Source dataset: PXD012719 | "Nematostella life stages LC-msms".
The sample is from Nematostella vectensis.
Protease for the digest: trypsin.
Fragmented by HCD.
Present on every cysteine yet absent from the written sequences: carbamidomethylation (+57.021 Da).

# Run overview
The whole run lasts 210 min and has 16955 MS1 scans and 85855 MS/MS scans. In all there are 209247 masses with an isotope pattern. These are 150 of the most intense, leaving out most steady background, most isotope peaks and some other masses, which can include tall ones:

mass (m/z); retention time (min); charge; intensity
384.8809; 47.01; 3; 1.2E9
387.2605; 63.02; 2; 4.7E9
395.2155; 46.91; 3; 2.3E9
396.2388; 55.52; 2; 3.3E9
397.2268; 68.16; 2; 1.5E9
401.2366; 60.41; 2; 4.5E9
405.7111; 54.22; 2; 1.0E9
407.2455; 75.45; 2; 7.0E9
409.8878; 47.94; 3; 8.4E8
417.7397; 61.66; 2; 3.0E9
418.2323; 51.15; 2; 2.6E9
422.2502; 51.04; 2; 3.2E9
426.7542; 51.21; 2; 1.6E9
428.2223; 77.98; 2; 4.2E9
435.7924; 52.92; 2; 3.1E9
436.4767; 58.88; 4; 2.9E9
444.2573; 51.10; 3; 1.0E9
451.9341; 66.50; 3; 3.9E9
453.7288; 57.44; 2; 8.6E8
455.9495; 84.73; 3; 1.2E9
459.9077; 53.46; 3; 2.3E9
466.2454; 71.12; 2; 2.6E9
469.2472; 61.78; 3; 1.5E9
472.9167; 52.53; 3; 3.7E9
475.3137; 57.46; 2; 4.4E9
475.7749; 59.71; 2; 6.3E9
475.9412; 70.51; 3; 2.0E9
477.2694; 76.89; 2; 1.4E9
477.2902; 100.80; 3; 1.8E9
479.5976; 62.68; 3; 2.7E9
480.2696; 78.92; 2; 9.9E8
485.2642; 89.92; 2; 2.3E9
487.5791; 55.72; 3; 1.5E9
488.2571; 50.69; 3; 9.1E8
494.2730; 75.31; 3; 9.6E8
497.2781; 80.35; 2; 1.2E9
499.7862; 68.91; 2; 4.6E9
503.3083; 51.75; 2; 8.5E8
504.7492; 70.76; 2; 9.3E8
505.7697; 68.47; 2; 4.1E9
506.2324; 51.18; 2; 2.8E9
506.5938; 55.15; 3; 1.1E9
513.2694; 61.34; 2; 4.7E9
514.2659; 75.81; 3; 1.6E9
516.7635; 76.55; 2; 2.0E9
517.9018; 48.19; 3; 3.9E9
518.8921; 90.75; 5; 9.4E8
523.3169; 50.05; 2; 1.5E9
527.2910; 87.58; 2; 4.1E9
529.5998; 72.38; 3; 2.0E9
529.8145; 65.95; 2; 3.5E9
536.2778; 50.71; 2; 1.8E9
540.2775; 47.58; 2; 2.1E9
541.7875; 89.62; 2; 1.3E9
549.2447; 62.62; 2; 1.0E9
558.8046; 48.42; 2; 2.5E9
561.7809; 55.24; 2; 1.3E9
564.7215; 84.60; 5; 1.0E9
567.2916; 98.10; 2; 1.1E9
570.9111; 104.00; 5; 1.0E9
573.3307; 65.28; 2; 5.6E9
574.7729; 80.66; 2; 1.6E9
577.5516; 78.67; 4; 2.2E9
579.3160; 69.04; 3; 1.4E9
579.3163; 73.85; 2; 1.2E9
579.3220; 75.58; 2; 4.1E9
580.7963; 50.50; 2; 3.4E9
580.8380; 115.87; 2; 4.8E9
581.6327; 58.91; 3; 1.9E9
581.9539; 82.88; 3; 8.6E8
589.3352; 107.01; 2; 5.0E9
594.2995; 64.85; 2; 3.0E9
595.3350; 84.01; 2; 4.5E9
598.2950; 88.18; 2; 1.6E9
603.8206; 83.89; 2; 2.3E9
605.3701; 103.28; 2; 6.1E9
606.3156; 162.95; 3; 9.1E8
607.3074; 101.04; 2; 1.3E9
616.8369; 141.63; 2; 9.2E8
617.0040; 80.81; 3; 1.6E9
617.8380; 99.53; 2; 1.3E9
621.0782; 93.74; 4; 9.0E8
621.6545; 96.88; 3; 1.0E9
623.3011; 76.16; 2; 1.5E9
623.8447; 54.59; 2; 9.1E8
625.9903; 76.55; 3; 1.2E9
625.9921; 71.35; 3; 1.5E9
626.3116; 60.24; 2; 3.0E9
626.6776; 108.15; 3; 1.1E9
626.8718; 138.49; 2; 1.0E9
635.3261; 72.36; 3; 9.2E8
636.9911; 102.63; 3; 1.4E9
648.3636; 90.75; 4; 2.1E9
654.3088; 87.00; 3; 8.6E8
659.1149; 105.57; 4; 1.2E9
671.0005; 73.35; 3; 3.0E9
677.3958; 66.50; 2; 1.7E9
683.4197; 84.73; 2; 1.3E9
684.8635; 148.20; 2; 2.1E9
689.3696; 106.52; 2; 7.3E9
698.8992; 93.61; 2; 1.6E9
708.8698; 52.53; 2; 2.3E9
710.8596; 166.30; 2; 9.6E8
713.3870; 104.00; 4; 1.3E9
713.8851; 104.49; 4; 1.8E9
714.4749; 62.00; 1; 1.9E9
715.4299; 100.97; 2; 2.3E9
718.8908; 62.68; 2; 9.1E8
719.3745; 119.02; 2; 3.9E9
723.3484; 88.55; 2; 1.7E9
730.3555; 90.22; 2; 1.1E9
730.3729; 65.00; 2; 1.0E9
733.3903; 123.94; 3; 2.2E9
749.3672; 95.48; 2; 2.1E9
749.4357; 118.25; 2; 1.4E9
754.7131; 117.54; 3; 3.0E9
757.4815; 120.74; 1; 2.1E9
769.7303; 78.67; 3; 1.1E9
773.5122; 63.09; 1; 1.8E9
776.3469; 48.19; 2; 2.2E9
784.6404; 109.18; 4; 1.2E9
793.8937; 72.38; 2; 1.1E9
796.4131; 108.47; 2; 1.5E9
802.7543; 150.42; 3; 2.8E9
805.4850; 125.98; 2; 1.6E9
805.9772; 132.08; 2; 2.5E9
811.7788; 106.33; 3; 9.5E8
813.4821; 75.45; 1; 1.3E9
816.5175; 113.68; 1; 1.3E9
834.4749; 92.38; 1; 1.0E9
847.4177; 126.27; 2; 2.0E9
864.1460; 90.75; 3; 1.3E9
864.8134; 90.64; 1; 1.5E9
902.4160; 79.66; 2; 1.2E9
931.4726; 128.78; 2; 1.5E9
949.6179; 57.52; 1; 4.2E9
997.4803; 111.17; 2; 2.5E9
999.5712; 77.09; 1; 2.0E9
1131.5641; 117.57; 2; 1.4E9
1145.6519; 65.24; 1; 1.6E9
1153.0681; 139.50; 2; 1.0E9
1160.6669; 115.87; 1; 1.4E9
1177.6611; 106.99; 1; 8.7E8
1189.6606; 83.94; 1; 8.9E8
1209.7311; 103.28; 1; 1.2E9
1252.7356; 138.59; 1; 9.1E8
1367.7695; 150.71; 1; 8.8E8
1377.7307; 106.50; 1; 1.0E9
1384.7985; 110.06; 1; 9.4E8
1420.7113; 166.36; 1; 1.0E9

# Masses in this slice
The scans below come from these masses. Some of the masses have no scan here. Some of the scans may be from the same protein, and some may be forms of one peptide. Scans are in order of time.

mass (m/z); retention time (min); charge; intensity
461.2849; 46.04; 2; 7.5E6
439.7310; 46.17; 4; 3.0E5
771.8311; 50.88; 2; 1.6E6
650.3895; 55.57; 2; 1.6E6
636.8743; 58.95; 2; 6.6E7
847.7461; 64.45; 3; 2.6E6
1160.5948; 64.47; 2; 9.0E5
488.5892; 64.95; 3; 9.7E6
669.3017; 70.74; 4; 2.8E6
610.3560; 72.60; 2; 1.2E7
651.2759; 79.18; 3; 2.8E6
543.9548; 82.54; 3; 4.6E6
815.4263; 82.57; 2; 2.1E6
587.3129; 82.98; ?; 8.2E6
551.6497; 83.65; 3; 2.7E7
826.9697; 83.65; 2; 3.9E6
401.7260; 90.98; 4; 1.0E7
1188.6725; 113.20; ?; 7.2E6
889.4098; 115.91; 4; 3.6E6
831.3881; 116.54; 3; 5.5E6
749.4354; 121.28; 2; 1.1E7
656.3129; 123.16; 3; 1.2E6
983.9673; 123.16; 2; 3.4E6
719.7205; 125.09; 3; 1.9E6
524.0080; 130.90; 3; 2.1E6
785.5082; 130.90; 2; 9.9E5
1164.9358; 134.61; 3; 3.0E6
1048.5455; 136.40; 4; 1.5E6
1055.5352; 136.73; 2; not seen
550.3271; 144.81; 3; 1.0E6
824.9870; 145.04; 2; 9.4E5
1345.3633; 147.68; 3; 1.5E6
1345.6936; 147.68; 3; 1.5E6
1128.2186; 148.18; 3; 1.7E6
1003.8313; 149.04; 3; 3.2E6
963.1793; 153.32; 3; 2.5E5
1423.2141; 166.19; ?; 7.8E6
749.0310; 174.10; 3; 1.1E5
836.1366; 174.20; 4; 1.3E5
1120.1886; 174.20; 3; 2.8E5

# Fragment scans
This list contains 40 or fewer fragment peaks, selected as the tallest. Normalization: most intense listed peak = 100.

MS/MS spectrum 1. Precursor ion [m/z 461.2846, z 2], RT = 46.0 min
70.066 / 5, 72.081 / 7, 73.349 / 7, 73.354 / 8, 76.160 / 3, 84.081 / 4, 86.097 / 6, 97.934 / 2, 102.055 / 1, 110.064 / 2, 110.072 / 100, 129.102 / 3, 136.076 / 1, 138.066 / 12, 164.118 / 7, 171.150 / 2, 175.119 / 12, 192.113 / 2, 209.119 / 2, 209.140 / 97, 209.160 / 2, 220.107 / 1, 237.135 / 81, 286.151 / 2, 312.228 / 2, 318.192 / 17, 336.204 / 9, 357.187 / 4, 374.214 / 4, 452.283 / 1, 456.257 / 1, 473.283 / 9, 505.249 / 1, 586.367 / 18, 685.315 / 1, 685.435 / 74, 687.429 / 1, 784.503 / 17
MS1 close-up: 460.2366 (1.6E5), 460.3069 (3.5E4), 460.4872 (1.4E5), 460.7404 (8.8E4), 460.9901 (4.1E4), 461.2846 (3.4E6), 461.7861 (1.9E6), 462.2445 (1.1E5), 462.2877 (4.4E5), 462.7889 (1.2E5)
Fragment annotation: y1+ +R (175.119), y6+ (586.367), y7+ +V (685.435), y8+ +V (784.503), b2+ +HV (237.135), b3+ +V (336.204), b3-H2O+ (318.192), a2+ (209.140), p-H2O++ (452.283), imm. V (72.081), imm. L/I (86.097), imm. H (110.072)
Best match: HVVVGLAAR
ID confidence: 55%
Could also be: HVVSPVKR - 40%
From: Uncharacterized protein (NEMVEDRAFT_v1g167407, A7S7J1), if the peptide is right

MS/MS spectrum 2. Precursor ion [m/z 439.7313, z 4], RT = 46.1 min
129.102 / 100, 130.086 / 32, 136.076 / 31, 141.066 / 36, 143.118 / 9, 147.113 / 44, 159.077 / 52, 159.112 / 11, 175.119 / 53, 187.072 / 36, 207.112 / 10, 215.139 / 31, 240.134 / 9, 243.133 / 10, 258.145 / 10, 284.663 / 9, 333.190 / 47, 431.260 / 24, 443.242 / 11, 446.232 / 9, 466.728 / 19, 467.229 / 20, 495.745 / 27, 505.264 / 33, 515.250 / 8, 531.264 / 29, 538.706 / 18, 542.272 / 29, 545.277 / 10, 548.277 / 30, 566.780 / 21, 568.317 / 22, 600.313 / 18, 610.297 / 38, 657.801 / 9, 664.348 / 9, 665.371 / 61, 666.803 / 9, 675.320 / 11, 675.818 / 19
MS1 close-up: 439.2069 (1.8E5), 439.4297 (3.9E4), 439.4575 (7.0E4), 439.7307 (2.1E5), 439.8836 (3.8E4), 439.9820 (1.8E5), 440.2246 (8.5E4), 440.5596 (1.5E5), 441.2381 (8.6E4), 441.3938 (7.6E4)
Fragment annotation: y1+ +K (147.113), y4+ +GNI (431.260), y5+ +H (568.317), y5++ (284.663), y6+ +P (665.371), y6++ (333.190), y11++ (600.313), y12+++ +K (443.242), y14+++ +AD (505.264), y15+++ +E (548.277), b2+ +IE (243.133), y1-H2O+ (129.102), y1-NH3+ (130.086), a2+ (215.139), internal AD-CO (159.077), internal AD (187.072), imm. Y (136.076)
Best match: IEADKGKDAYPHGNIK
ID confidence: 99%
From: UV excision repair protein RAD23 (NEMVEDRAFT_v1g246958, A7SRL4)

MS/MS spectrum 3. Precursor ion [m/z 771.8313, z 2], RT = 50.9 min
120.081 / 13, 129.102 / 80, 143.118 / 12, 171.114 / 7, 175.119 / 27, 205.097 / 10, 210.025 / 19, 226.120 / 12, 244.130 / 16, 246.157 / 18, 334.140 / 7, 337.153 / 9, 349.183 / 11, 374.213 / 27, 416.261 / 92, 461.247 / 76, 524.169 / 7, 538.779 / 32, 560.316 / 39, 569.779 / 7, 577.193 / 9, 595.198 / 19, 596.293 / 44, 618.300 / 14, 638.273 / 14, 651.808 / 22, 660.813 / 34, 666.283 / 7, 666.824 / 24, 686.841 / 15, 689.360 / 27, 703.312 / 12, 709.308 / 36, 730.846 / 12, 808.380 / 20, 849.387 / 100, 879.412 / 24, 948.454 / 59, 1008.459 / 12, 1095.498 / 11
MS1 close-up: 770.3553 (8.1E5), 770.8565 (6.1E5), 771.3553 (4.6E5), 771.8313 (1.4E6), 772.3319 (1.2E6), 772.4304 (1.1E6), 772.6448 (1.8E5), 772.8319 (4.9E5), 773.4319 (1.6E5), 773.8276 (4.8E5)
Fragment annotation: y1+ +R (175.119), y3+ +SS (349.183), y6+ +SSD (638.273), y7+ +A (709.308), y8+ +V (808.380), y9+ +A (879.412), y10+ +E (1008.459), y11+ +S (1095.498), b2+ +FG (205.097), b3+ +E (334.140), imm. F (120.081)
Best match: FGENSEAVASSDSSR
ID confidence: 90%
From: Carbohydrate kinase PfkB domain-containing protein (NEMVEDRAFT_v1g192278, A7SQ37)

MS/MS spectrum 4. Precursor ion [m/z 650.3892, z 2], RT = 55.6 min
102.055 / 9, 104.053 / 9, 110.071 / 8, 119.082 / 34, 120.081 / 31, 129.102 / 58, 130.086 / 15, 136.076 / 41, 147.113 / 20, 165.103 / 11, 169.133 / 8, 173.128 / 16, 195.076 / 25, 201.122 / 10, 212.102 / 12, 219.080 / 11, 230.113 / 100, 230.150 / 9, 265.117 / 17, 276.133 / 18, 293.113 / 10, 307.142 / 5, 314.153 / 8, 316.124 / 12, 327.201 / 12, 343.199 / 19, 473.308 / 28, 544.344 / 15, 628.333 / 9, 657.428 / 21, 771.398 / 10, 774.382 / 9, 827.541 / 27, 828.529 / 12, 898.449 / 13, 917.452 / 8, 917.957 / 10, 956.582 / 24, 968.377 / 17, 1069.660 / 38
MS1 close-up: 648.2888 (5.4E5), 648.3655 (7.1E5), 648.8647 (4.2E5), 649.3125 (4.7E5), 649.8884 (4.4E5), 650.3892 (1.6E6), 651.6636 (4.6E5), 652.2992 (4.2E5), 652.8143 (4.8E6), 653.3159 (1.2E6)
Fragment annotation: y1+ +K (147.113), y4+ +PTK (473.308), y5+ +A (544.344), y6+ +I (657.428), y8+ +GI (827.541), y9+ +E (956.582), y10+ +L (1069.660), b2+ +TQ (230.113), b3+ +L (343.199), y1-H2O+ (129.102), y1-NH3+ (130.086), b2-H2O+ (212.102), internal TK (230.150), internal PTK (327.201), imm. E (102.055)
Best match: TQLEGIIAPTKK as its M+1 isotope
ID confidence: 99%
From: 33 kDa inner dynein arm light chain, axonemal (NEMVEDRAFT_v1g234328, A7RQ98)

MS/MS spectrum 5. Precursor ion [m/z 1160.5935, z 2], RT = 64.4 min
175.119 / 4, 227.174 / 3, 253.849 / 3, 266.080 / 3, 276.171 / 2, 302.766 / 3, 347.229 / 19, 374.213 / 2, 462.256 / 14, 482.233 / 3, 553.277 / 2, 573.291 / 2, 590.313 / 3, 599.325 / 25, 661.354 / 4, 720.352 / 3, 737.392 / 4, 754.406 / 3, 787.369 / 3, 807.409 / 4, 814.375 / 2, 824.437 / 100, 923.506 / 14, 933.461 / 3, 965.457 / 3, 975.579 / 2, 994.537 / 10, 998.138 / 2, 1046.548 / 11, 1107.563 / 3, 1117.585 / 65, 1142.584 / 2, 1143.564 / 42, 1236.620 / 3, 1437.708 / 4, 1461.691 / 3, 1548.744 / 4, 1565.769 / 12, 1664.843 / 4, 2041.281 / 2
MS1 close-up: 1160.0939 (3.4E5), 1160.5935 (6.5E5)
Fragment annotation: y1+ +R (175.119), y3+ +AQ (374.213), y5+ +PQ (599.325), y7+ +PQ (824.437), y8+ +V (923.506), y9+ +A (994.537), y13+ (1437.708), y14+ +Q (1565.769), y15+ +V (1664.843), b2+ +LL (227.174), b7+ (754.406), y7-NH3+ (807.409), y14-NH3+ (1548.744)
Best match: LLENANVQSNNQAVPQPQAQR as its M+1 isotope
ID confidence: 99%
From: UBA domain-containing protein (NEMVEDRAFT_v1g219608, A7SYP6)

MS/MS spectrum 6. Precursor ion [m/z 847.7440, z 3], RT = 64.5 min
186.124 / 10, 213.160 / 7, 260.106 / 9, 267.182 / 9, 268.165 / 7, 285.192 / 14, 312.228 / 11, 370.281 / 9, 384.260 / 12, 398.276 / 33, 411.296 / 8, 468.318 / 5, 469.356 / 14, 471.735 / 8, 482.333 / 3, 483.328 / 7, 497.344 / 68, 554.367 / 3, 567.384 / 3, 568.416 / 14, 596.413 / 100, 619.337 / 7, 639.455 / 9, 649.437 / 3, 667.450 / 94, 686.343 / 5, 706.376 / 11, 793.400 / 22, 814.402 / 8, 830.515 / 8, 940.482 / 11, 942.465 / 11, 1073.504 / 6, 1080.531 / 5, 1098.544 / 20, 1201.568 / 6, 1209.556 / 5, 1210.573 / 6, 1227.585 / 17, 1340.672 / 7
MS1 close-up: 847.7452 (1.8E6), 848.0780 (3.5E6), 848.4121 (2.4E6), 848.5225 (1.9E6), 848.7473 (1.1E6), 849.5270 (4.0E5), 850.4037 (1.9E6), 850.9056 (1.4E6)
Fragment annotation: -
Best match: unassigned

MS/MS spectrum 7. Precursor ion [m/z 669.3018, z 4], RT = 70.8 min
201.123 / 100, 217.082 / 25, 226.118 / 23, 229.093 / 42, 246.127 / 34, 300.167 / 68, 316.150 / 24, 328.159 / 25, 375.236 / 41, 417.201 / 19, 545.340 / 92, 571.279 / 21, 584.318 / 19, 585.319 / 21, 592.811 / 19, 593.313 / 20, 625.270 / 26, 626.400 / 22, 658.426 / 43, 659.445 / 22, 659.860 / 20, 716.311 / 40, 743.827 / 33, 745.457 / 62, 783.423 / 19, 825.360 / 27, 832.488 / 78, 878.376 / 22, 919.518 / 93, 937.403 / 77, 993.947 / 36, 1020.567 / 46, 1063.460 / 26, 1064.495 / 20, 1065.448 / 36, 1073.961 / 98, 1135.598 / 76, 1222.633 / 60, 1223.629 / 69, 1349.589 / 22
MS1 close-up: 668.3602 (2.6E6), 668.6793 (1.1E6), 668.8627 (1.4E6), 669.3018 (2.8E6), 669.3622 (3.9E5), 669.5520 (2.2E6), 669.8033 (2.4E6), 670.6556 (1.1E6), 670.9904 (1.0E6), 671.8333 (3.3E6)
Fragment annotation: y4+ (571.279), y6+ +FC (878.376), y8+ +GQ (1063.460), y11+ +NTA (1349.589), y12++ +H (743.827), y15++ +NCL (937.403), y15+++ (625.270), y16++ +I (993.947), y17++ +C (1073.961), y17+++ (716.311), y22+++ (825.360), b2+ +TV (201.123), y17-NH3++ (1065.448), internal GGGG (229.093)
Best match: TVGGGGVCINCLHNTAGQFCHVCR
ID confidence: 90%
From: Usherin (NEMVEDRAFT_v1g199904, A7RNY3)

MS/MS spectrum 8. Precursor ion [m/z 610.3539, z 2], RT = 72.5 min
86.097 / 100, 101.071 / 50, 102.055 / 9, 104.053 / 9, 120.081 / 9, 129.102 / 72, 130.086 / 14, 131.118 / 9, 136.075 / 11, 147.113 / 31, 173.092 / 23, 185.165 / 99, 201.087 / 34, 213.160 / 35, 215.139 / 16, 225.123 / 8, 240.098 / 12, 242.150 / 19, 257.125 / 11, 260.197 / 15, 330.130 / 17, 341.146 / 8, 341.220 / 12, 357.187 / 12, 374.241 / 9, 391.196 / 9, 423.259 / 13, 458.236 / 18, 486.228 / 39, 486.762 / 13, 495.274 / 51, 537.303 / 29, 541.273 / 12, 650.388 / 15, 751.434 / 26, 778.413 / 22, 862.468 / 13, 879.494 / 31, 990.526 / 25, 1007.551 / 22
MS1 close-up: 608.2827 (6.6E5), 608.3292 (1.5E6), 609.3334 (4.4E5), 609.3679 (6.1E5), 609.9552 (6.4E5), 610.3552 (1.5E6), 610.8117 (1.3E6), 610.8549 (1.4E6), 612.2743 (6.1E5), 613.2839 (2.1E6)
Fragment annotation: y1+ +K (147.113), y2+ +L (260.197), y3+ +Y (423.259), y4+ +N (537.303), y5+ +I (650.388), y6+ +T (751.434), y7+ +Q (879.494), y8+ +Q (1007.551), b2+ +VL (213.160), b3+ +Q (341.220), y1-H2O+ (129.102), y1-NH3+ (130.086), y7-NH3+ (862.468), y8-NH3+ (990.526), y8-H2O++ (495.274), a2+ (185.165), internal TI (215.139), internal LQ (242.150), internal QQ (257.125), internal INY (391.196), imm. L/I (86.097), imm. Q (101.071), imm. Y (136.075)
Best match: VLQQTINYLK
ID confidence: 99%
From: Importin N-terminal domain-containing protein (NEMVEDRAFT_v1g177781, A7RH01)

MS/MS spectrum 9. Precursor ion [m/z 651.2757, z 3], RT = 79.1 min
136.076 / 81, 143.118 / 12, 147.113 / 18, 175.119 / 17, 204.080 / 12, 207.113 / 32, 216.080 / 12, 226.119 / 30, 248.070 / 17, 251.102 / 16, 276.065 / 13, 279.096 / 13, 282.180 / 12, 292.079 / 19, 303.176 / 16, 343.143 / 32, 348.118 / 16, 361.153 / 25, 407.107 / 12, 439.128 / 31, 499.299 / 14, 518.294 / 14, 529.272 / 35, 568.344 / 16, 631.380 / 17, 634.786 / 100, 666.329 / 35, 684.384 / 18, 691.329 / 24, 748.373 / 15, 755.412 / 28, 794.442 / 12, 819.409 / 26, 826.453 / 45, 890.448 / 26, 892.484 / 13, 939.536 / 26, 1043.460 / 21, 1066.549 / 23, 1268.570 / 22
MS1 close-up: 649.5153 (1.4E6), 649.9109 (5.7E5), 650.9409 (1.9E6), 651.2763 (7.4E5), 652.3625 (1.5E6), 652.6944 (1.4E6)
Fragment annotation: y1+ +R (175.119), y2+ +Q (303.176), y4+ +PE (529.272), y5+ +H (666.329), y8+ +FDD (1043.460), y10+ +PQ (1268.570), y10++ (634.786), y11++ +L (691.329), b2+ +YD (279.096), b3+ +C (439.128), a2+ (251.102), internal PQ (226.119), internal DC-CO (248.070), internal DC (276.065), internal CM (292.079), internal DCM (407.107), imm. Y (136.076)
Best match: YDCMLPQFDDHPEQR as its M+1 isotope
ID confidence: 99%
From: Arachidonate 5-lipoxygenase (NEMVEDRAFT_v1g229180, A7S1H7)

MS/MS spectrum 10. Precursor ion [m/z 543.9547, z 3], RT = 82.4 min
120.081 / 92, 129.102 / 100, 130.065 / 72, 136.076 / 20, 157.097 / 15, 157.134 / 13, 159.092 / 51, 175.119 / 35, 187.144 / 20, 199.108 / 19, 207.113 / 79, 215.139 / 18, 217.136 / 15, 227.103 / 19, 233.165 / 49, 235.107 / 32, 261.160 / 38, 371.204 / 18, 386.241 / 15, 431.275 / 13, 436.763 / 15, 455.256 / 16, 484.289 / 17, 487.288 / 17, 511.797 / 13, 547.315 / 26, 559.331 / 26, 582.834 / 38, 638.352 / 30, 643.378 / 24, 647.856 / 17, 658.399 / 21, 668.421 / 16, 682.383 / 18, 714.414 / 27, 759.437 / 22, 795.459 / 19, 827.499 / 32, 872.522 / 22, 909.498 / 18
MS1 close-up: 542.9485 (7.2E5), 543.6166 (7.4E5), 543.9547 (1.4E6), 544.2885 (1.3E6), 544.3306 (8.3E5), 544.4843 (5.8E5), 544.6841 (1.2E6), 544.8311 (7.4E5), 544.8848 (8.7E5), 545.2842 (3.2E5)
Fragment annotation: y3+ +HSK (371.204), y4+ +I (484.289), y12++ (647.856), b2+ +SF (235.107), y1-H2O+ (129.102), a2+ (207.113), imm. F (120.081)
Best match: SFTPESVDVAIIHSK
ID confidence: 90%
From: UBA domain-containing protein (NEMVEDRAFT_v1g219608, A7SYP6)

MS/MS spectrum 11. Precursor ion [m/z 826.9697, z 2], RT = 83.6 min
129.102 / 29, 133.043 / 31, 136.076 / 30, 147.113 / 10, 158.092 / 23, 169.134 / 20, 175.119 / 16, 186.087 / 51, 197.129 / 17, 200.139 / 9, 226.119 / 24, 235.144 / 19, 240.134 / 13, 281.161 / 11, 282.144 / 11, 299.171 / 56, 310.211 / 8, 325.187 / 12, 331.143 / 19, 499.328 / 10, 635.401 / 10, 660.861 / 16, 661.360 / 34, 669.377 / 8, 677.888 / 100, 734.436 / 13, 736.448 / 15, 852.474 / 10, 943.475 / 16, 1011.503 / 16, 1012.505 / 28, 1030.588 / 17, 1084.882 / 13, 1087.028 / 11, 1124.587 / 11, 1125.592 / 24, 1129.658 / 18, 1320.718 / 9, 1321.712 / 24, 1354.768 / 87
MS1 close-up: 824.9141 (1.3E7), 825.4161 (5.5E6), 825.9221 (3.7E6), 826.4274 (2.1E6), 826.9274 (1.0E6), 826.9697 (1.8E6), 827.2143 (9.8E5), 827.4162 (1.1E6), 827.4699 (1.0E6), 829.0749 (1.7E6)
Fragment annotation: y1+ +K (147.113), y9+ (1030.588), y10+ +V (1129.658), y12+ +PQ (1354.768), y12++ (677.888), y13++ +L (734.436), b2+ +NA (186.087), b3+ +L (299.171), y1-H2O+ (129.102), y12-NH3++ (669.377), b3-H2O+ (281.161), b3-NH3+ (282.144), a2+ (158.092), internal PQ (226.119), internal PQV (325.187)
Best match: NALPQVENIVNSVKK
ID confidence: 90%
From: Pyruvate dehydrogenase E1 component subunit beta (NEMVEDRAFT_v1g236978, A7S6S9)

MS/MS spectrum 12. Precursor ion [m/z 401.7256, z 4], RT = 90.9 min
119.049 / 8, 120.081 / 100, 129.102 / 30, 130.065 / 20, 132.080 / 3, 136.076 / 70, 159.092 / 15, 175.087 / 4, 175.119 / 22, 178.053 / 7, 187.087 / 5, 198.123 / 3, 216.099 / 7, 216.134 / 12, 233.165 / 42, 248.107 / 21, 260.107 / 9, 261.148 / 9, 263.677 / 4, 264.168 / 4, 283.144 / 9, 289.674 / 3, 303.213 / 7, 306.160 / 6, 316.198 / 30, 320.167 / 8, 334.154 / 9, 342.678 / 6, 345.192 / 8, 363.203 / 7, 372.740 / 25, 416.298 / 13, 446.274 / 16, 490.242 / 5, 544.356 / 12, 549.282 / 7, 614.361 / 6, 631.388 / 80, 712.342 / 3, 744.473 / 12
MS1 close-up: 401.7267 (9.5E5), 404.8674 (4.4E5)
Fragment annotation: y1+ +R (175.119), y2+ +K (303.213), y3+ +L (416.298), y4+ +Q (544.356), y5+ +S (631.388), y5++ (316.198), y6+ +I (744.473), y6++ (372.740), y7++ +F (446.274), b2+ +SK (216.134), b3+ +F (363.203), b4+ +W (549.282), b5+ +Y (712.342), y4-NH3++ (264.168), y5-NH3+ (614.361), b2-H2O+ (198.123), b3-H2O+ (345.192), internal SQ (216.099), internal FW-CO (306.160), internal FW (334.154), imm. F (120.081), imm. Y (136.076), imm. W (159.092)
Best match: SKFWYFISQLKR as its M+1 isotope
ID confidence: 90%
From: 60S ribosomal protein L18a (NEMVEDRAFT_v1g163400, A7RW50)

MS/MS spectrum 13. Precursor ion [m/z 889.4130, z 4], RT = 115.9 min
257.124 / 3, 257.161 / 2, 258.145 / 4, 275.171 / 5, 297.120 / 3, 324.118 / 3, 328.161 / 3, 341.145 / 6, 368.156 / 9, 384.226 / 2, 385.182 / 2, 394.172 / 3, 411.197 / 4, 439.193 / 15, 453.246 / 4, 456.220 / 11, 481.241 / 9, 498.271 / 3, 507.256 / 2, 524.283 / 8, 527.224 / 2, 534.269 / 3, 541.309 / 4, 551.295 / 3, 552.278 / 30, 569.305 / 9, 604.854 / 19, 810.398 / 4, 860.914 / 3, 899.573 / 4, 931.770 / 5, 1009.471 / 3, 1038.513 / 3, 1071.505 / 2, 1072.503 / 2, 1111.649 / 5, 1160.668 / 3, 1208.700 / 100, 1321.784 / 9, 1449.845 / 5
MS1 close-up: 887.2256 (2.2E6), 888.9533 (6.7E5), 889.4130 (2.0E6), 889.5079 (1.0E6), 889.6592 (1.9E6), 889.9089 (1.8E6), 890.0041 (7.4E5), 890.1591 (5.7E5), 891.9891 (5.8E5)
Fragment annotation: y2+ +QK (275.171), y7+ (810.398), y9+ +EV (1038.513), y26+++ (1009.471), y27+++ +W (1071.505), b3+ +NPE (341.145), b4+ +W (527.224), y2-H2O+ (257.161), y2-NH3+ (258.145), b3-NH3+ (324.118)
Best match: NPEWYASMMNGLNNEQKQELHEVFTTADQK as its M+2 isotope
ID confidence: 50%
Could also be: NPEWYASMMN[Deamidated]GLNNEQKQELHEVFTTADQK as its M+1 isotope - 5%
From: Importin N-terminal domain-containing protein (NEMVEDRAFT_v1g177781, A7RH01), if the peptide is right

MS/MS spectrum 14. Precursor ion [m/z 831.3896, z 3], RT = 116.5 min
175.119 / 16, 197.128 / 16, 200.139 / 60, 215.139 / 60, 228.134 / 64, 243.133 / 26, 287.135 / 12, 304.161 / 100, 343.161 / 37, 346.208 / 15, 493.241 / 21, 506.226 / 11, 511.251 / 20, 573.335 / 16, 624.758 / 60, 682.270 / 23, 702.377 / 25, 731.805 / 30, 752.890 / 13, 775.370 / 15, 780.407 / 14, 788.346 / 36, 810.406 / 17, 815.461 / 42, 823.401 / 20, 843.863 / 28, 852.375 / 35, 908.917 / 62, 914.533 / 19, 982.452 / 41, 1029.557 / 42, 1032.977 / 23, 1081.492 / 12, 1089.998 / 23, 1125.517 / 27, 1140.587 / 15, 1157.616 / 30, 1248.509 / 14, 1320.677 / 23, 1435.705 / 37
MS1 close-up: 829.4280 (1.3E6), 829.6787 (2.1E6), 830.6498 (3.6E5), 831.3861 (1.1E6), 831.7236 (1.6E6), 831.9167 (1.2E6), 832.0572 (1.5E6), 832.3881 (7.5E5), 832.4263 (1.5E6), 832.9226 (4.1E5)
Fragment annotation: y1+ +R (175.119), y2+ +E (304.161), y6+ (775.370), y11+ (1248.509), y11++ (624.758), y12++ +D (682.270), y13++ +V (731.805), y14++ +L (788.346), y15++ +Q (852.375), y16++ +L (908.917), y17++ +F (982.452), y18++ +T (1032.977), y19++ +N (1089.998), y20++ +A (1125.517), b2+ +EL (243.133), y2-NH3+ (287.135), y15-NH3++ (843.863), y19-NH3++ (1081.492), b5-H2O+ (511.251), a2+ (215.139)
Best match: ELANTFLQLVDGEGDDERADER
ID confidence: 99%
From: Importin N-terminal domain-containing protein (NEMVEDRAFT_v1g177781, A7RH01)

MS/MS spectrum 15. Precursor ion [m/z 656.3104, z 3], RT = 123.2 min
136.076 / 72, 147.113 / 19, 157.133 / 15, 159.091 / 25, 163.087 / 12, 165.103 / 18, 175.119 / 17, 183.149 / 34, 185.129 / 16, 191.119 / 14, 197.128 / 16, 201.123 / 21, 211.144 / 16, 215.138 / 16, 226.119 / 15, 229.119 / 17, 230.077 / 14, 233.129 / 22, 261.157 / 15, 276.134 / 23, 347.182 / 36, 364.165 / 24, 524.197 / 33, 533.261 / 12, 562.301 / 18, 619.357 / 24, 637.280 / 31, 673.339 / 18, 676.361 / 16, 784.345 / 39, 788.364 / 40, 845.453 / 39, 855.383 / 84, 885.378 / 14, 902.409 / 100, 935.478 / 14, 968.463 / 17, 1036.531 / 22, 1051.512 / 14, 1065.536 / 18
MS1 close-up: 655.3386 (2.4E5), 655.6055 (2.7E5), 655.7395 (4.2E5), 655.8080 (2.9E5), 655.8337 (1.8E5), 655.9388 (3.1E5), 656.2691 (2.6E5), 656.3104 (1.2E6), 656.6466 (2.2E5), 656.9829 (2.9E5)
Fragment annotation: y1+ +K (147.113), y3+ +GC (364.165), y4+ +C (524.197), y5+ +L (637.280), y6+ +F (784.345), y7+ +A (855.383), y8+ +L (968.463), y9++ +P (533.261), b2+ +[Carbamyl]-FR (347.182), b5+ +PTQ (673.339), b6+ +D (788.364), b7+ +N (902.409), b7-NH3+ (885.378), a1+ (163.087), internal LA-CO (157.133), internal PL-CO (183.149), internal LA (185.129), internal PL (211.144), internal DN (230.077), internal FL (261.157)
Best match: [Carbamyl]-FRPTQDNPLAFLCGCK
ID confidence: 85%
From: Iron-binding zinc finger CDGSH type domain-containing protein (NEMVEDRAFT_v1g81828, A7RHW5)

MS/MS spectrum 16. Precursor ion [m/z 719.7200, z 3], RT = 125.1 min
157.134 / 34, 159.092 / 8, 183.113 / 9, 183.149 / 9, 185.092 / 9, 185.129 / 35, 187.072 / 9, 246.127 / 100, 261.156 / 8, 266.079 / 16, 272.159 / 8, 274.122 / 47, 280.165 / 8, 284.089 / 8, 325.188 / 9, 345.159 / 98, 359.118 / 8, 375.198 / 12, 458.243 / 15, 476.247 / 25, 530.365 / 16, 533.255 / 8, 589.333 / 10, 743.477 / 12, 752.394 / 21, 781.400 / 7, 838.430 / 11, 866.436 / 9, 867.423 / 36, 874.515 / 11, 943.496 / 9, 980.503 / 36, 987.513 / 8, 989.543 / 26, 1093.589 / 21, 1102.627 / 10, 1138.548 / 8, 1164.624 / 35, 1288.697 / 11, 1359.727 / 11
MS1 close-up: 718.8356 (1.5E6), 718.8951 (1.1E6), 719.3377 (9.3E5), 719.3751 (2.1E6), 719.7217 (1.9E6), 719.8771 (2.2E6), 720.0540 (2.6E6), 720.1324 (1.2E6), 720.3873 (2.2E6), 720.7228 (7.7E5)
Fragment annotation: y5+ (530.365), y7+ +NV (743.477), y8+ +M (874.515), y9+ +D (989.543), y10+ +L (1102.627), y12+ +DA (1288.697), y13+ +A (1359.727), y15++ +AM (781.400), y16++ +N (838.430), y18++ +PL (943.496), b2+ +LA (185.129), b3+ +S (272.159), a2+ (157.134), internal AMA (274.122), internal PLN (325.188), internal MNV (345.159)
Best match: LASPLNAMADALDMNVAALKK
ID confidence: 99%
From: PX domain-containing protein (NEMVEDRAFT_v1g87802, A7RNQ3)

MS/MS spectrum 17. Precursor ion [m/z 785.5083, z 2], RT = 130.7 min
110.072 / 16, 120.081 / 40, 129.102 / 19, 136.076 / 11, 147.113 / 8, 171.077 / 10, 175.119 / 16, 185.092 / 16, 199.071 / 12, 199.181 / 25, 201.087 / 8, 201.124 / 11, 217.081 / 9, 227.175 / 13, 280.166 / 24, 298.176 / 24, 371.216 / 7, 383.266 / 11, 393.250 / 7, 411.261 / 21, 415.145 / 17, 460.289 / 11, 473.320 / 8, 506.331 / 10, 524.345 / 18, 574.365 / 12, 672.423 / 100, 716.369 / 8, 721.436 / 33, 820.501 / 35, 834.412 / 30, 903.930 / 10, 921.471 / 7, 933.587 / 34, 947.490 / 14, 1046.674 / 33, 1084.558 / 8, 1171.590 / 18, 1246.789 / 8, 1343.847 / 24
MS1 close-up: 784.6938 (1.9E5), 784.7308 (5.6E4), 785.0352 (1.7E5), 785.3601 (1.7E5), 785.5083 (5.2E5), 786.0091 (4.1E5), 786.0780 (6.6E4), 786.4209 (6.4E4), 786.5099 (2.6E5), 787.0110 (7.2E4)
Fragment annotation: y1+ +R (175.119), y4+ +GLK (473.320), y5+ +T (574.365), y6+ +F (721.436), y7+ +V (820.501), y8+ +L (933.587), y9+ +L (1046.674), y11+ +SI (1246.789), y12+ +P (1343.847), y12++ (672.423), b2+ +IL (227.175), b4+ +PS (411.261), b5+ +I (524.345), b4-H2O+ (393.250), b5-H2O+ (506.331), a2+ (199.181), a4+ (383.266), internal PS (185.092), internal SI (201.124), internal LPS-H2O (280.166), internal LPS (298.176), imm. F (120.081)
Best match: ILPSILLVFTGLKR
ID confidence: 99%
From: Importin N-terminal domain-containing protein (NEMVEDRAFT_v1g177781, A7RH01)
Further peaks fit a co-eluting peptide: ESTDIEDMFISHIGAMDTLAR, 3+, precursor 784.70. Ions: b2+ (217.081), y4+ (460.289), y8+ (834.412), y10+ (1084.558), y11+ (1171.590)

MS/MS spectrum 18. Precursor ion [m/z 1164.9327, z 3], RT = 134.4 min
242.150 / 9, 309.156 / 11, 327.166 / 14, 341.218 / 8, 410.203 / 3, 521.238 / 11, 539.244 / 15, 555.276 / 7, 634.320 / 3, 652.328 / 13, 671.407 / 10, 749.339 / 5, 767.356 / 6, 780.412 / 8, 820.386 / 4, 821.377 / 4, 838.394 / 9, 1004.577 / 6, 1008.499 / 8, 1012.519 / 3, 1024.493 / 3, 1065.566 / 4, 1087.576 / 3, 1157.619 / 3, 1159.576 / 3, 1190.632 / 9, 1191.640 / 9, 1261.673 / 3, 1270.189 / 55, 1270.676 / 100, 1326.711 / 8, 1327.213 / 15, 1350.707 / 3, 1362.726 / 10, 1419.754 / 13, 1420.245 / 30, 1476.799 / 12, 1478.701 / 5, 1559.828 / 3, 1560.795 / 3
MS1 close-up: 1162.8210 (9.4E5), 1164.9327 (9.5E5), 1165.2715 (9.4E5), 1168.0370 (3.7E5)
Fragment annotation: -
Best match: unknown

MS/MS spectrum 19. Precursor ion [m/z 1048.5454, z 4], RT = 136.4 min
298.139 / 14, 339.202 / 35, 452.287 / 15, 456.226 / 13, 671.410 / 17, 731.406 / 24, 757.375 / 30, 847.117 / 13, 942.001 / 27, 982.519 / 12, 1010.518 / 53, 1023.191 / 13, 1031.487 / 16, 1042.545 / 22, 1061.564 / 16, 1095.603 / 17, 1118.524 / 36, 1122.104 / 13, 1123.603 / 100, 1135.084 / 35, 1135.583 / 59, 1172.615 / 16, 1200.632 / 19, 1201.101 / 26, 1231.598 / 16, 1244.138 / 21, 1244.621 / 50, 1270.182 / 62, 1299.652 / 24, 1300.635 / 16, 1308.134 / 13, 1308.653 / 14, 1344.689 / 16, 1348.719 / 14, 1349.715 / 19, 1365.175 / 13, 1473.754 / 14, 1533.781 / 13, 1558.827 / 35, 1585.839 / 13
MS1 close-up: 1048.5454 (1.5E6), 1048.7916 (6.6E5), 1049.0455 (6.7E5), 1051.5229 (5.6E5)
Fragment annotation: y8+ (1031.487), y9+ +S (1118.524), y10+ +I (1231.598), y11+ +L (1344.689), y13+ +LQ (1585.839), y16++ +PSL (942.001), y18++ +SN (1042.545), y20++ +GQ (1135.084), y22++ +SM (1244.138), y23++ +Q (1308.134), y27++ (1533.781), b6+ (757.375), b8++ +PG (456.226), b9+ +V (1010.518), b10+ +L (1123.603), b12+ +PQ (1348.719), b13++ +L (731.406), y23-NH3++ (1299.652), a9+ (982.519), a10+ (1095.603), internal LPQ (339.202), internal LPQL (452.287), y20++ isotope (1135.583), b12+ isotope (1349.715)
Best match: RMVQQNPGVLPQLLQSMGQSNPSLLQLISSHQDEFIR as its M+2 isotope
ID confidence: 55%
Could also be: RMVQQNPGVLPQLLQSMGQ[Deamidated]SNPSLLQLISSHQDEFIR as its M+1 isotope - 15%; RMVQQNPGVLPQLLQSMGQSN[Deamidated]PSLLQLISSHQDEFIR as its M+1 isotope - 10%; RMVQQNPGVLPQLLQ[Deamidated]SMGQSNPSLLQLISSHQDEFIR as its M+1 isotope - 5%
From: UV excision repair protein RAD23 (NEMVEDRAFT_v1g246958, A7SRL4)

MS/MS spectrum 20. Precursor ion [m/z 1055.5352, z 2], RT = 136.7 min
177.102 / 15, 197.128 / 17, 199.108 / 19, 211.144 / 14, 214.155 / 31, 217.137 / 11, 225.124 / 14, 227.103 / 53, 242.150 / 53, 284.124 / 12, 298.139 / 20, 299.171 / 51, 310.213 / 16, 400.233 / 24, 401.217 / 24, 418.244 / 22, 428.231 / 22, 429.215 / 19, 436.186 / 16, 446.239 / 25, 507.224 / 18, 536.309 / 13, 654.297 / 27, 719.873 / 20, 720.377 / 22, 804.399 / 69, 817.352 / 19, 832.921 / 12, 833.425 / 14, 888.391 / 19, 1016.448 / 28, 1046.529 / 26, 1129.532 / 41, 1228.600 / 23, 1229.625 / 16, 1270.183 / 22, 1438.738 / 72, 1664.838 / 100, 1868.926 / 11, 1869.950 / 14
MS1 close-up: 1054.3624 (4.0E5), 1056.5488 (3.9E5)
Fragment annotation: y3+ +CEK (436.186), y4+ +A (507.224), y5+ +F (654.297), y6+ +Y (817.352), y7+ +A (888.391), y8+ +Q (1016.448), y9+ +I (1129.532), y10+ +V (1228.600), y12+ +PL (1438.738), y12++ (719.873), y14+ +PE (1664.838), y14++ (832.921), y16+ +GF (1868.926), b2+ +QL (242.150), b3+ +G (299.171), b4+ +F (446.239), b2-NH3+ (225.124), b4-H2O+ (428.231), b4-NH3+ (429.215), a2+ (214.155), a4+ (418.244), p-H2O++ (1046.529), internal PE-CO (199.108), internal PL (211.144), internal PE (227.103), internal PLV (310.213), internal PEPLV (536.309), y12++ isotope (720.377), y14++ isotope (833.425)
Best match: QLGFPEPLVIQAYFACEK
ID confidence: 99%
From: UV excision repair protein RAD23 (NEMVEDRAFT_v1g246958, A7SRL4)

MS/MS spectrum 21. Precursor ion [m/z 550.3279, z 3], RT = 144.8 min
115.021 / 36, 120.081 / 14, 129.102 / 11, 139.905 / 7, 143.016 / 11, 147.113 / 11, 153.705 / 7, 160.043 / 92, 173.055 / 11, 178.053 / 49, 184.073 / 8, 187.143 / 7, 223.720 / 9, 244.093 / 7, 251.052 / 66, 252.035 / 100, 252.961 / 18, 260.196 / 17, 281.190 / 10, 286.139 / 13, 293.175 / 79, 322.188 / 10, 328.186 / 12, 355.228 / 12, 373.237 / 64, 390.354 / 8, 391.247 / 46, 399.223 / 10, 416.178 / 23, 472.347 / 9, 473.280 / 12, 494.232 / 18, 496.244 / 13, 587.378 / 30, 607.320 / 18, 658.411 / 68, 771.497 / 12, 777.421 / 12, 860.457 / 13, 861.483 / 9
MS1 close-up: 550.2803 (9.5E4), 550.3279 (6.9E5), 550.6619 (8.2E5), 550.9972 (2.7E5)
Fragment annotation: y1+ +K (147.113), y2+ +L (260.196), y3++ +L (187.143), y4+ +V (472.347), y5+ +D (587.378), y6+ +A (658.411), y7+ +L (771.497), b2+ +DG (173.055), b3+ +A (244.093), b5+ +LH (494.232), b6+ +I (607.320), b8+ +IG (777.421), y1-H2O+ (129.102), b9-H2O+ (860.457), internal ADV (286.139), internal ALH (322.188), internal DVL (328.186), internal LADV (399.223)
Best match: DGALHIIGTLADVLLK
ID confidence: 99%
From: Importin N-terminal domain-containing protein (NEMVEDRAFT_v1g177781, A7RH01)

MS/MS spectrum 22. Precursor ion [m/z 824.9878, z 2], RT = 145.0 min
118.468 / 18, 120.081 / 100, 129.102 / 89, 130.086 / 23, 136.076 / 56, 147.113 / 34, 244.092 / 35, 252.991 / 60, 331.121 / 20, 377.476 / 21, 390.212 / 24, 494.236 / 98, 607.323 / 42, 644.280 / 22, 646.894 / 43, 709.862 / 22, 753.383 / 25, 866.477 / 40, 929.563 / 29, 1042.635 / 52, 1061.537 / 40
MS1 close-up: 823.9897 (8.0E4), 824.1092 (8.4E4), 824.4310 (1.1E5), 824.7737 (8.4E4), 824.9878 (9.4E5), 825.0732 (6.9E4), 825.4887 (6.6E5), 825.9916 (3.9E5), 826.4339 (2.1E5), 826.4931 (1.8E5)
The same neutral mass as scan 21, in a different charge state and at about the same time. Recurring here: scan 21's b3+, b5+, b6+ and y1+.
Fragment annotation: y1+ +K (147.113), y9+ (929.563), y10+ +I (1042.635), y12++ +HI (646.894), b3+ +DGA (244.092), b5+ +LH (494.236), b6+ +I (607.323), y1-H2O+ (129.102), y1-NH3+ (130.086)
Best match: DGALHIIGTLADVLLK
ID confidence: 90%
From: Importin N-terminal domain-containing protein (NEMVEDRAFT_v1g177781, A7RH01)

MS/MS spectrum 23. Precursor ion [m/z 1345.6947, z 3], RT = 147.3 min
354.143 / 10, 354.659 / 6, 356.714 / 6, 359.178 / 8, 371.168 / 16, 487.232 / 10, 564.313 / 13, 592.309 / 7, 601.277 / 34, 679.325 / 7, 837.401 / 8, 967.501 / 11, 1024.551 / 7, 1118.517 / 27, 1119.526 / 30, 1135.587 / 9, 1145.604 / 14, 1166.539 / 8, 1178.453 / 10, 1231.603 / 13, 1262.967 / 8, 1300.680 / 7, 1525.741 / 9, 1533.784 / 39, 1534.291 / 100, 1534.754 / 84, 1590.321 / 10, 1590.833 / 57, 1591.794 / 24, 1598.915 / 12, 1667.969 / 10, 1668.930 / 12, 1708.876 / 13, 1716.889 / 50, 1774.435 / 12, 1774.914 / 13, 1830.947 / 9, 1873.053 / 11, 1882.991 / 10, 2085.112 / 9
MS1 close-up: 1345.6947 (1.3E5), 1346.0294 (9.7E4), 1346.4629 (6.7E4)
Fragment annotation: y4+ (564.313), y9+ (1118.517), y10+ +I (1231.603), y16+ (1882.991), y27++ (1533.784), y28++ +L (1590.321), y31++ +PGV (1716.889), b3+ +MVQ (359.178), b4+ +Q (487.232), b5+ +N (601.277), b9+ (967.501), b8-NH3+ (837.401), internal QQN (371.168), y9+ isotope (1119.526), y27++ isotope (1534.291), y28++ isotope (1590.833)
Best match: MVQQNPGVLPQLLQSMGQSNPSLLQLISSHQDEFIR as its M+2 isotope
ID confidence: 90%
From: UV excision repair protein RAD23 (NEMVEDRAFT_v1g246958, A7SRL4)

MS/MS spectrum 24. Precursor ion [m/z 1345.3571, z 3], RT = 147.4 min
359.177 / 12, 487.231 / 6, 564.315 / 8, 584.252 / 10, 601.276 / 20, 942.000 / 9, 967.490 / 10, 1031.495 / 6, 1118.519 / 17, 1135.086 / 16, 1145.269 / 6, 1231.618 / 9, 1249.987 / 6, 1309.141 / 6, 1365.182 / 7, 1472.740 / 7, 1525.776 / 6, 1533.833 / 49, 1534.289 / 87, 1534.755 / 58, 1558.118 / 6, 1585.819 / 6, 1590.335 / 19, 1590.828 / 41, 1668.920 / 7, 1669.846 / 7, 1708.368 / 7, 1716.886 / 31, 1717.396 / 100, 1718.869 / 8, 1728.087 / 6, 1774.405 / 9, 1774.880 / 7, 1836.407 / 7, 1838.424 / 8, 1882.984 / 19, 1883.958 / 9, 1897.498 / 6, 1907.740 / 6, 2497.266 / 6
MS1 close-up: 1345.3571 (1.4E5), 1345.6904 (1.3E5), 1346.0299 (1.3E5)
Fragment annotation: y4+ (564.315), y8+ (1031.495), y9+ +S (1118.519), y10+ +I (1231.618), y12+ +QL (1472.740), y13+ +L (1585.819), y16+ +PSL (1882.984), y16++ (942.000), y20++ (1135.086), y24++ (1365.182), y27++ +PQL (1534.289), y28++ +L (1590.828), y31++ +PGV (1717.396), y32++ +N (1774.405), y33++ +Q (1838.424), b3+ +MVQ (359.177), b4+ +Q (487.231), b5+ +N (601.276), b9+ (967.490), y27-NH3++ (1525.776), y31-H2O++ (1708.368), b5-NH3+ (584.252), b31-NH3++ (1669.846)
Best match: MVQQNPGVLPQLLQ[Deamidated]SMGQSNPSLLQLISSHQDEFIR
ID confidence: 65%
Could also be: MVQQNPGVLPQ[Deamidated]LLQSMGQSNPSLLQLISSHQDEFIR - 5%; MVQQNPGVLPQLLQSMGQSN[Deamidated]PSLLQLISSHQDEFIR - 5%
From: UV excision repair protein RAD23 (NEMVEDRAFT_v1g246958, A7SRL4), if the peptide is right

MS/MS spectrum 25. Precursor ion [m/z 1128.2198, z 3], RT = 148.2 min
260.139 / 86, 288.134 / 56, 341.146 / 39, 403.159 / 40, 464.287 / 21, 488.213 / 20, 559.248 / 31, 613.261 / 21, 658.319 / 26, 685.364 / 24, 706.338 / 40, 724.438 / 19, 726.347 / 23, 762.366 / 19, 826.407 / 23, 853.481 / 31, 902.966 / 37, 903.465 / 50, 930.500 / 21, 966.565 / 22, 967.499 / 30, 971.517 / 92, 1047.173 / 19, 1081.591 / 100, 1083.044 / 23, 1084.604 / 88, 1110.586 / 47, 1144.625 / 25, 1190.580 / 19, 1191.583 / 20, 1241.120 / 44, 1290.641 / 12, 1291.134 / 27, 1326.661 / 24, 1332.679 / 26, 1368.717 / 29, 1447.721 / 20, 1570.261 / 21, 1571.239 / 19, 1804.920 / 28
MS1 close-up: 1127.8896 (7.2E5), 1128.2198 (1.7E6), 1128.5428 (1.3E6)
Fragment annotation: y8+ (930.500), y10+ +TL (1144.625), y12+ +GM (1332.679), y13+ +D (1447.721), y16+ +PFL (1804.920), y16++ (902.966), y17++ +E (967.499), y21++ (1190.580), y22++ +T (1241.120), y23++ +V (1290.641), y16++ isotope (903.465), y23++ isotope (1291.134)
Best match: EIPENFAVTSEMVEPFLDGMTLEEAINAKR as its M+2 isotope
ID confidence: 80%
Could also be: EIPEN[Deamidated]FAVTSEMVEPFLDGMTLEEAINAKR as its M+1 isotope - 5%
From: Arachidonate 5-lipoxygenase (NEMVEDRAFT_v1g229180, A7S1H7)

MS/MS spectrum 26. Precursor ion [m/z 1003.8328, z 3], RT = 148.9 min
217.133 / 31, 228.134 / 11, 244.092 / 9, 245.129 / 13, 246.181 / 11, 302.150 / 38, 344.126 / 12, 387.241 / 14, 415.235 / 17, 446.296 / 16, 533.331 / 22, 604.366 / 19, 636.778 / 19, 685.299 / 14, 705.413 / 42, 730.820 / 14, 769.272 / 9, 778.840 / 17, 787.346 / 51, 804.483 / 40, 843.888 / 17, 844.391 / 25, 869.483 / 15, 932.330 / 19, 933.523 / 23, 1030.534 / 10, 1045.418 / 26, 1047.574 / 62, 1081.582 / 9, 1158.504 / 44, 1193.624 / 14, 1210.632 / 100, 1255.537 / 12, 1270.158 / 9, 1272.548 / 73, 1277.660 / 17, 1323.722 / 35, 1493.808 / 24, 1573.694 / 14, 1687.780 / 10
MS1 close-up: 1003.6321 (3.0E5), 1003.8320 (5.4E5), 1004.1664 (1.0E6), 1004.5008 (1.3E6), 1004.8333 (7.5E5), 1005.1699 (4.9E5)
Fragment annotation: y2+ +VK (246.181), y4+ +SL (446.296), y5+ +S (533.331), y6+ +A (604.366), y7+ +T (705.413), y8+ +V (804.483), y9+ +E (933.523), y10+ +N (1047.574), y11+ +Y (1210.632), y12+ +L (1323.722), y14+ +GL (1493.808), y16++ +PF (869.483), b7+ (769.272), b8+ +Y (932.330), b9+ +L (1045.418), b10+ +L (1158.504), b11+ +N (1272.548), b11++ (636.778), b12++ +P (685.299), b14+ +FG (1573.694), b14++ (787.346), b15++ +L (843.888), y10-NH3+ (1030.534), b11-NH3+ (1255.537), b14-NH3++ (778.840), a3+ (245.129), internal LN (228.134), internal NE (244.092), internal PFG (302.150), internal PFGL (415.235), b15++ isotope (844.391)
Best match: ASNDEDHYLLNPFGLLYNEVTASSLVK
ID confidence: 99%
From: Class II aldolase/adducin N-terminal domain-containing protein (NEMVEDRAFT_v1g99928, A7S0I1)

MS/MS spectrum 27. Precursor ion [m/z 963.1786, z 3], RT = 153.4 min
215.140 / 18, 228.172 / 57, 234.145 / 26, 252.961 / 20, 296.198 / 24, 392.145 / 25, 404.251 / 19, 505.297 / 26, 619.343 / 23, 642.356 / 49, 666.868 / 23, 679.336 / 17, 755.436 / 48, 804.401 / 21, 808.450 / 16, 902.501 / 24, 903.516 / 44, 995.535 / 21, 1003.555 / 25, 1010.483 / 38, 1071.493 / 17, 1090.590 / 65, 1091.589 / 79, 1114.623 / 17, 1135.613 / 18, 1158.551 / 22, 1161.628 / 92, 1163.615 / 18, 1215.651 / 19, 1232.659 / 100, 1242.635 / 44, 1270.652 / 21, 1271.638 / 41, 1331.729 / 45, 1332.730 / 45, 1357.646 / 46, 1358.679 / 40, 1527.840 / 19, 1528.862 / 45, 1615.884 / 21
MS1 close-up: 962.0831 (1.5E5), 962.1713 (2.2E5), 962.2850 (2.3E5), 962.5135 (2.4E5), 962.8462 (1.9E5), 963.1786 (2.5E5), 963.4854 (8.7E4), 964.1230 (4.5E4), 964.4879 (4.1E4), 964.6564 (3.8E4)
Fragment annotation: y2+ +SK (234.145), y4+ +AV (404.251), y5+ +T (505.297), y6+ +H (642.356), y7+ +L (755.436), y8+ +F (902.501), y9+ +T (1003.555), y10+ +S (1090.590), y11+ +A (1161.628), y12+ +A (1232.659), y13+ +V (1331.729), y15+ +PV (1527.840), y19++ (995.535), b2+ +VK (228.172), b5+ +YDI (619.343), b8+ +FED (1010.483), b11++ +FIS (679.336), y12-NH3+ (1215.651), internal PVV (296.198), internal FED (392.145), y10+ isotope (1091.589), y13+ isotope (1332.730)
Best match: VKYDIFEDFISPVVAASTFLHTAVSK as its M+3 isotope
ID confidence: 99%
From: Importin N-terminal domain-containing protein (NEMVEDRAFT_v1g177781, A7RH01)

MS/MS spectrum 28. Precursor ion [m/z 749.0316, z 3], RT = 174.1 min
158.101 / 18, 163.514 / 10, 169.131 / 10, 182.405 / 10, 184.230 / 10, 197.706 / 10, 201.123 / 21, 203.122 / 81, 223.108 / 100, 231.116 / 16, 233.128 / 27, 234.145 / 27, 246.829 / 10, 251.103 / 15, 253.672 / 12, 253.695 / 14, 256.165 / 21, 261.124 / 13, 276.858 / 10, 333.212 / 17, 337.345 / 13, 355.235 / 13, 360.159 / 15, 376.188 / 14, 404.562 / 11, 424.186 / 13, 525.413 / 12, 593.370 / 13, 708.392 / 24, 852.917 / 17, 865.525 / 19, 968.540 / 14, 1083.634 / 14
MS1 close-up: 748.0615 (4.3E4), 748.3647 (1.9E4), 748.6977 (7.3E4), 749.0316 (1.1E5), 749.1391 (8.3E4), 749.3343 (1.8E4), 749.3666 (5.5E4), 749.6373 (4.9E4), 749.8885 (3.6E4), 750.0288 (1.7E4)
Fragment annotation: -
Best match: no reliable match

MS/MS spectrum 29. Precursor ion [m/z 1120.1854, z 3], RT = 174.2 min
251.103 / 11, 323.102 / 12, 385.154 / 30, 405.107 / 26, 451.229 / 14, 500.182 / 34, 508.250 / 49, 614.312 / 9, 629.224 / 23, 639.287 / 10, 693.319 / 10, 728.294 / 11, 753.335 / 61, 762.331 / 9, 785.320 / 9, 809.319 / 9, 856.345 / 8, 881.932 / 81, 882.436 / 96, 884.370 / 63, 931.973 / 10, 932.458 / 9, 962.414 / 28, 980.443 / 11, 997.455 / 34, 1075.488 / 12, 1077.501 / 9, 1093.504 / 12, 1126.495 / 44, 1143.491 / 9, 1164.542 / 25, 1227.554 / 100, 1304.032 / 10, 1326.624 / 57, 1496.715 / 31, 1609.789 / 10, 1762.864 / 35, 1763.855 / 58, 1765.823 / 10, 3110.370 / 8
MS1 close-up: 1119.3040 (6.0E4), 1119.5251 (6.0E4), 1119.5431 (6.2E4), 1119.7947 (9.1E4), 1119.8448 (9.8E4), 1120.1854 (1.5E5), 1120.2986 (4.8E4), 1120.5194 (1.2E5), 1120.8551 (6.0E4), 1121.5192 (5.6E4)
Fragment annotation: y3+ +FER (451.229), y4+ +G (508.250), y5+ +M (639.287), y6+ +N (753.335), b2+ +SY (251.103), b10+ (1093.504), b11+ +A (1164.542), b9-H2O+ (962.414), b10-H2O+ (1075.488)
Best match: SYIEEAESALATGTEYEGLVTEIM[Oxidation]NMGFER as its M+2 isotope
ID confidence: 90%
From: UV excision repair protein RAD23 (NEMVEDRAFT_v1g246958, A7SRL4)

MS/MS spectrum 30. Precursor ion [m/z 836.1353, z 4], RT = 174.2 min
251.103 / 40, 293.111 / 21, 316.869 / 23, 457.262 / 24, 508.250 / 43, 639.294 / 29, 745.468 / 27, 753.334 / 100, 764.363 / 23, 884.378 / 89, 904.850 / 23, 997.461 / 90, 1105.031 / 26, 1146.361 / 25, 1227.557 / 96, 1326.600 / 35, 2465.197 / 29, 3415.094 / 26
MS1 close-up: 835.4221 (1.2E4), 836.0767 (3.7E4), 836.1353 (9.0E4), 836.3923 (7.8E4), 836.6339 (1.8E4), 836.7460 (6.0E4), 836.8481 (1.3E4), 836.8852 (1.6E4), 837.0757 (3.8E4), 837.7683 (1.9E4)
Fragment annotation: y4+ (508.250), y5+ +M (639.294), y6+ +N (753.334), y7+ +M (884.378), y8+ +I (997.461), y10+ +TE (1227.557), y11+ +V (1326.600), b2+ +SY (251.103), internal EY (293.111)
Best match: SYIEEAESALATGTEYEGLVTEIMNMGFER as its M+1 isotope
ID confidence: 90%
From: UV excision repair protein RAD23 (NEMVEDRAFT_v1g246958, A7SRL4)

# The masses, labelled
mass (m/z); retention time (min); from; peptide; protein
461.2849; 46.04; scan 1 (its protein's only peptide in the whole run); HVVVGLAAR (uncertain); Uncharacterized protein (A7S7J1), if the peptide is right (rests on one peptide)
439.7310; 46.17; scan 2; IEADKGKDAYPHGNIK; UV excision repair protein RAD23 (A7SRL4)
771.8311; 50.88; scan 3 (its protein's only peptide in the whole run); FGENSEAVASSDSSR; Carbohydrate kinase PfkB domain-containing protein (A7SQ37) (rests on one peptide)
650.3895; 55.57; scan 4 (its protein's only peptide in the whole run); TQLEGIIAPTKK as its M+1 isotope; 33 kDa inner dynein arm light chain, axonemal (A7RQ98) (rests on one peptide)
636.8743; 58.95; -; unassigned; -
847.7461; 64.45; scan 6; unassigned; -
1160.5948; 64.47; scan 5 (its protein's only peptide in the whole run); LLENANVQSNNQAVPQPQAQR as its M+1 isotope; UBA domain-containing protein (A7SYP6) (rests on one peptide)
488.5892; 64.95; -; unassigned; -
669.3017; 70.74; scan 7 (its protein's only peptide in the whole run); TVGGGGVCINCLHNTAGQFCHVCR; Usherin (A7RNY3) (rests on one peptide)
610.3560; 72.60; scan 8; VLQQTINYLK; Importin N-terminal domain-containing protein (A7RH01)
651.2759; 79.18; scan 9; YDCMLPQFDDHPEQR as its M+1 isotope; Arachidonate 5-lipoxygenase (A7S1H7)
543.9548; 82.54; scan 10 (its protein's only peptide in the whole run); SFTPESVDVAIIHSK; UBA domain-containing protein (A7SYP6) (rests on one peptide)
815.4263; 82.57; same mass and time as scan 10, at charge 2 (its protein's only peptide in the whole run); SFTPESVDVAIIHSK; UBA domain-containing protein (A7SYP6) (rests on one peptide)
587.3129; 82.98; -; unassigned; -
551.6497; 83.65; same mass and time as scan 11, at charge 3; NALPQVENIVNSVKK; Pyruvate dehydrogenase E1 component subunit beta (A7S6S9)
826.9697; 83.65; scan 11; NALPQVENIVNSVKK; Pyruvate dehydrogenase E1 component subunit beta (A7S6S9)
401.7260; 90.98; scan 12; SKFWYFISQLKR as its M+1 isotope; 60S ribosomal protein L18a (A7RW50)
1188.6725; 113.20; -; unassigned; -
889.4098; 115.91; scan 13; NPEWYASMMNGLNNEQKQELHEVFTTADQK as its M+2 isotope (only a guess); Importin N-terminal domain-containing protein (A7RH01), if the peptide is right
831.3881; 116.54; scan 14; ELANTFLQLVDGEGDDERADER; Importin N-terminal domain-containing protein (A7RH01)
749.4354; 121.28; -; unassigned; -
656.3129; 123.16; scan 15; [Carbamyl]-FRPTQDNPLAFLCGCK; Iron-binding zinc finger CDGSH type domain-containing protein (A7RHW5)
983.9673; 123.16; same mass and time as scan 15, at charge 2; [Carbamyl]-FRPTQDNPLAFLCGCK; Iron-binding zinc finger CDGSH type domain-containing protein (A7RHW5)
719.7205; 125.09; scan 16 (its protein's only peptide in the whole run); LASPLNAMADALDMNVAALKK; PX domain-containing protein (A7RNQ3) (rests on one peptide)
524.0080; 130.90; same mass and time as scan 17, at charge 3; ILPSILLVFTGLKR; Importin N-terminal domain-containing protein (A7RH01)
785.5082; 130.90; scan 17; ILPSILLVFTGLKR; Importin N-terminal domain-containing protein (A7RH01)
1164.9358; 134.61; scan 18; unassigned; -
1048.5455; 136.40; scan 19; RMVQQNPGVLPQLLQSMGQSNPSLLQLISSHQDEFIR as its M+2 isotope (uncertain); UV excision repair protein RAD23 (A7SRL4)
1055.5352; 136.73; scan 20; QLGFPEPLVIQAYFACEK; UV excision repair protein RAD23 (A7SRL4)
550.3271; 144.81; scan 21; DGALHIIGTLADVLLK; Importin N-terminal domain-containing protein (A7RH01)
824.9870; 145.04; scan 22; DGALHIIGTLADVLLK; Importin N-terminal domain-containing protein (A7RH01)
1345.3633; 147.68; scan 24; MVQQNPGVLPQLLQ[Deamidated]SMGQSNPSLLQLISSHQDEFIR (uncertain); UV excision repair protein RAD23 (A7SRL4), if the peptide is right
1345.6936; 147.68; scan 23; MVQQNPGVLPQLLQSMGQSNPSLLQLISSHQDEFIR as its M+2 isotope; UV excision repair protein RAD23 (A7SRL4)
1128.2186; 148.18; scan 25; EIPENFAVTSEMVEPFLDGMTLEEAINAKR as its M+2 isotope (uncertain); Arachidonate 5-lipoxygenase (A7S1H7)
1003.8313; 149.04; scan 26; ASNDEDHYLLNPFGLLYNEVTASSLVK; Class II aldolase/adducin N-terminal domain-containing protein (A7S0I1)
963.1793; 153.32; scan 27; VKYDIFEDFISPVVAASTFLHTAVSK as its M+3 isotope; Importin N-terminal domain-containing protein (A7RH01)
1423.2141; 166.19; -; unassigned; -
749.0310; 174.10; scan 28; unassigned; -
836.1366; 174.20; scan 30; SYIEEAESALATGTEYEGLVTEIMNMGFER as its M+1 isotope; UV excision repair protein RAD23 (A7SRL4)
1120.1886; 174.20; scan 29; SYIEEAESALATGTEYEGLVTEIM[Oxidation]NMGFER as its M+2 isotope; UV excision repair protein RAD23 (A7SRL4)

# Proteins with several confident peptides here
- Scans 2, 19, 20, 23, 29 and 30: 5 peptides of UV excision repair protein RAD23 (NEMVEDRAFT_v1g246958, A7SRL4). These scans cover residues 30-45, 147-176, 244-280 and 330-347 of its 364 residues. Scan 24 may belong here too.
- Scans 5 and 10: 2 peptides of UBA domain-containing protein (NEMVEDRAFT_v1g219608, A7SYP6). These scans cover residues 308-322 and 360-380 of its 490 residues.
- Scans 8, 14, 17, 21, 22 and 27: 5 peptides of Importin N-terminal domain-containing protein (NEMVEDRAFT_v1g177781, A7RH01). These scans cover residues 280-289, 337-362, 391-406, 546-567 and 825-838 of its 994 residues. Scan 13 may belong here too.
- Scans 9 and 25: 2 peptides of Arachidonate 5-lipoxygenase (NEMVEDRAFT_v1g229180, A7S1H7). These scans cover residues 126-140 and 234-263 of its 608 residues.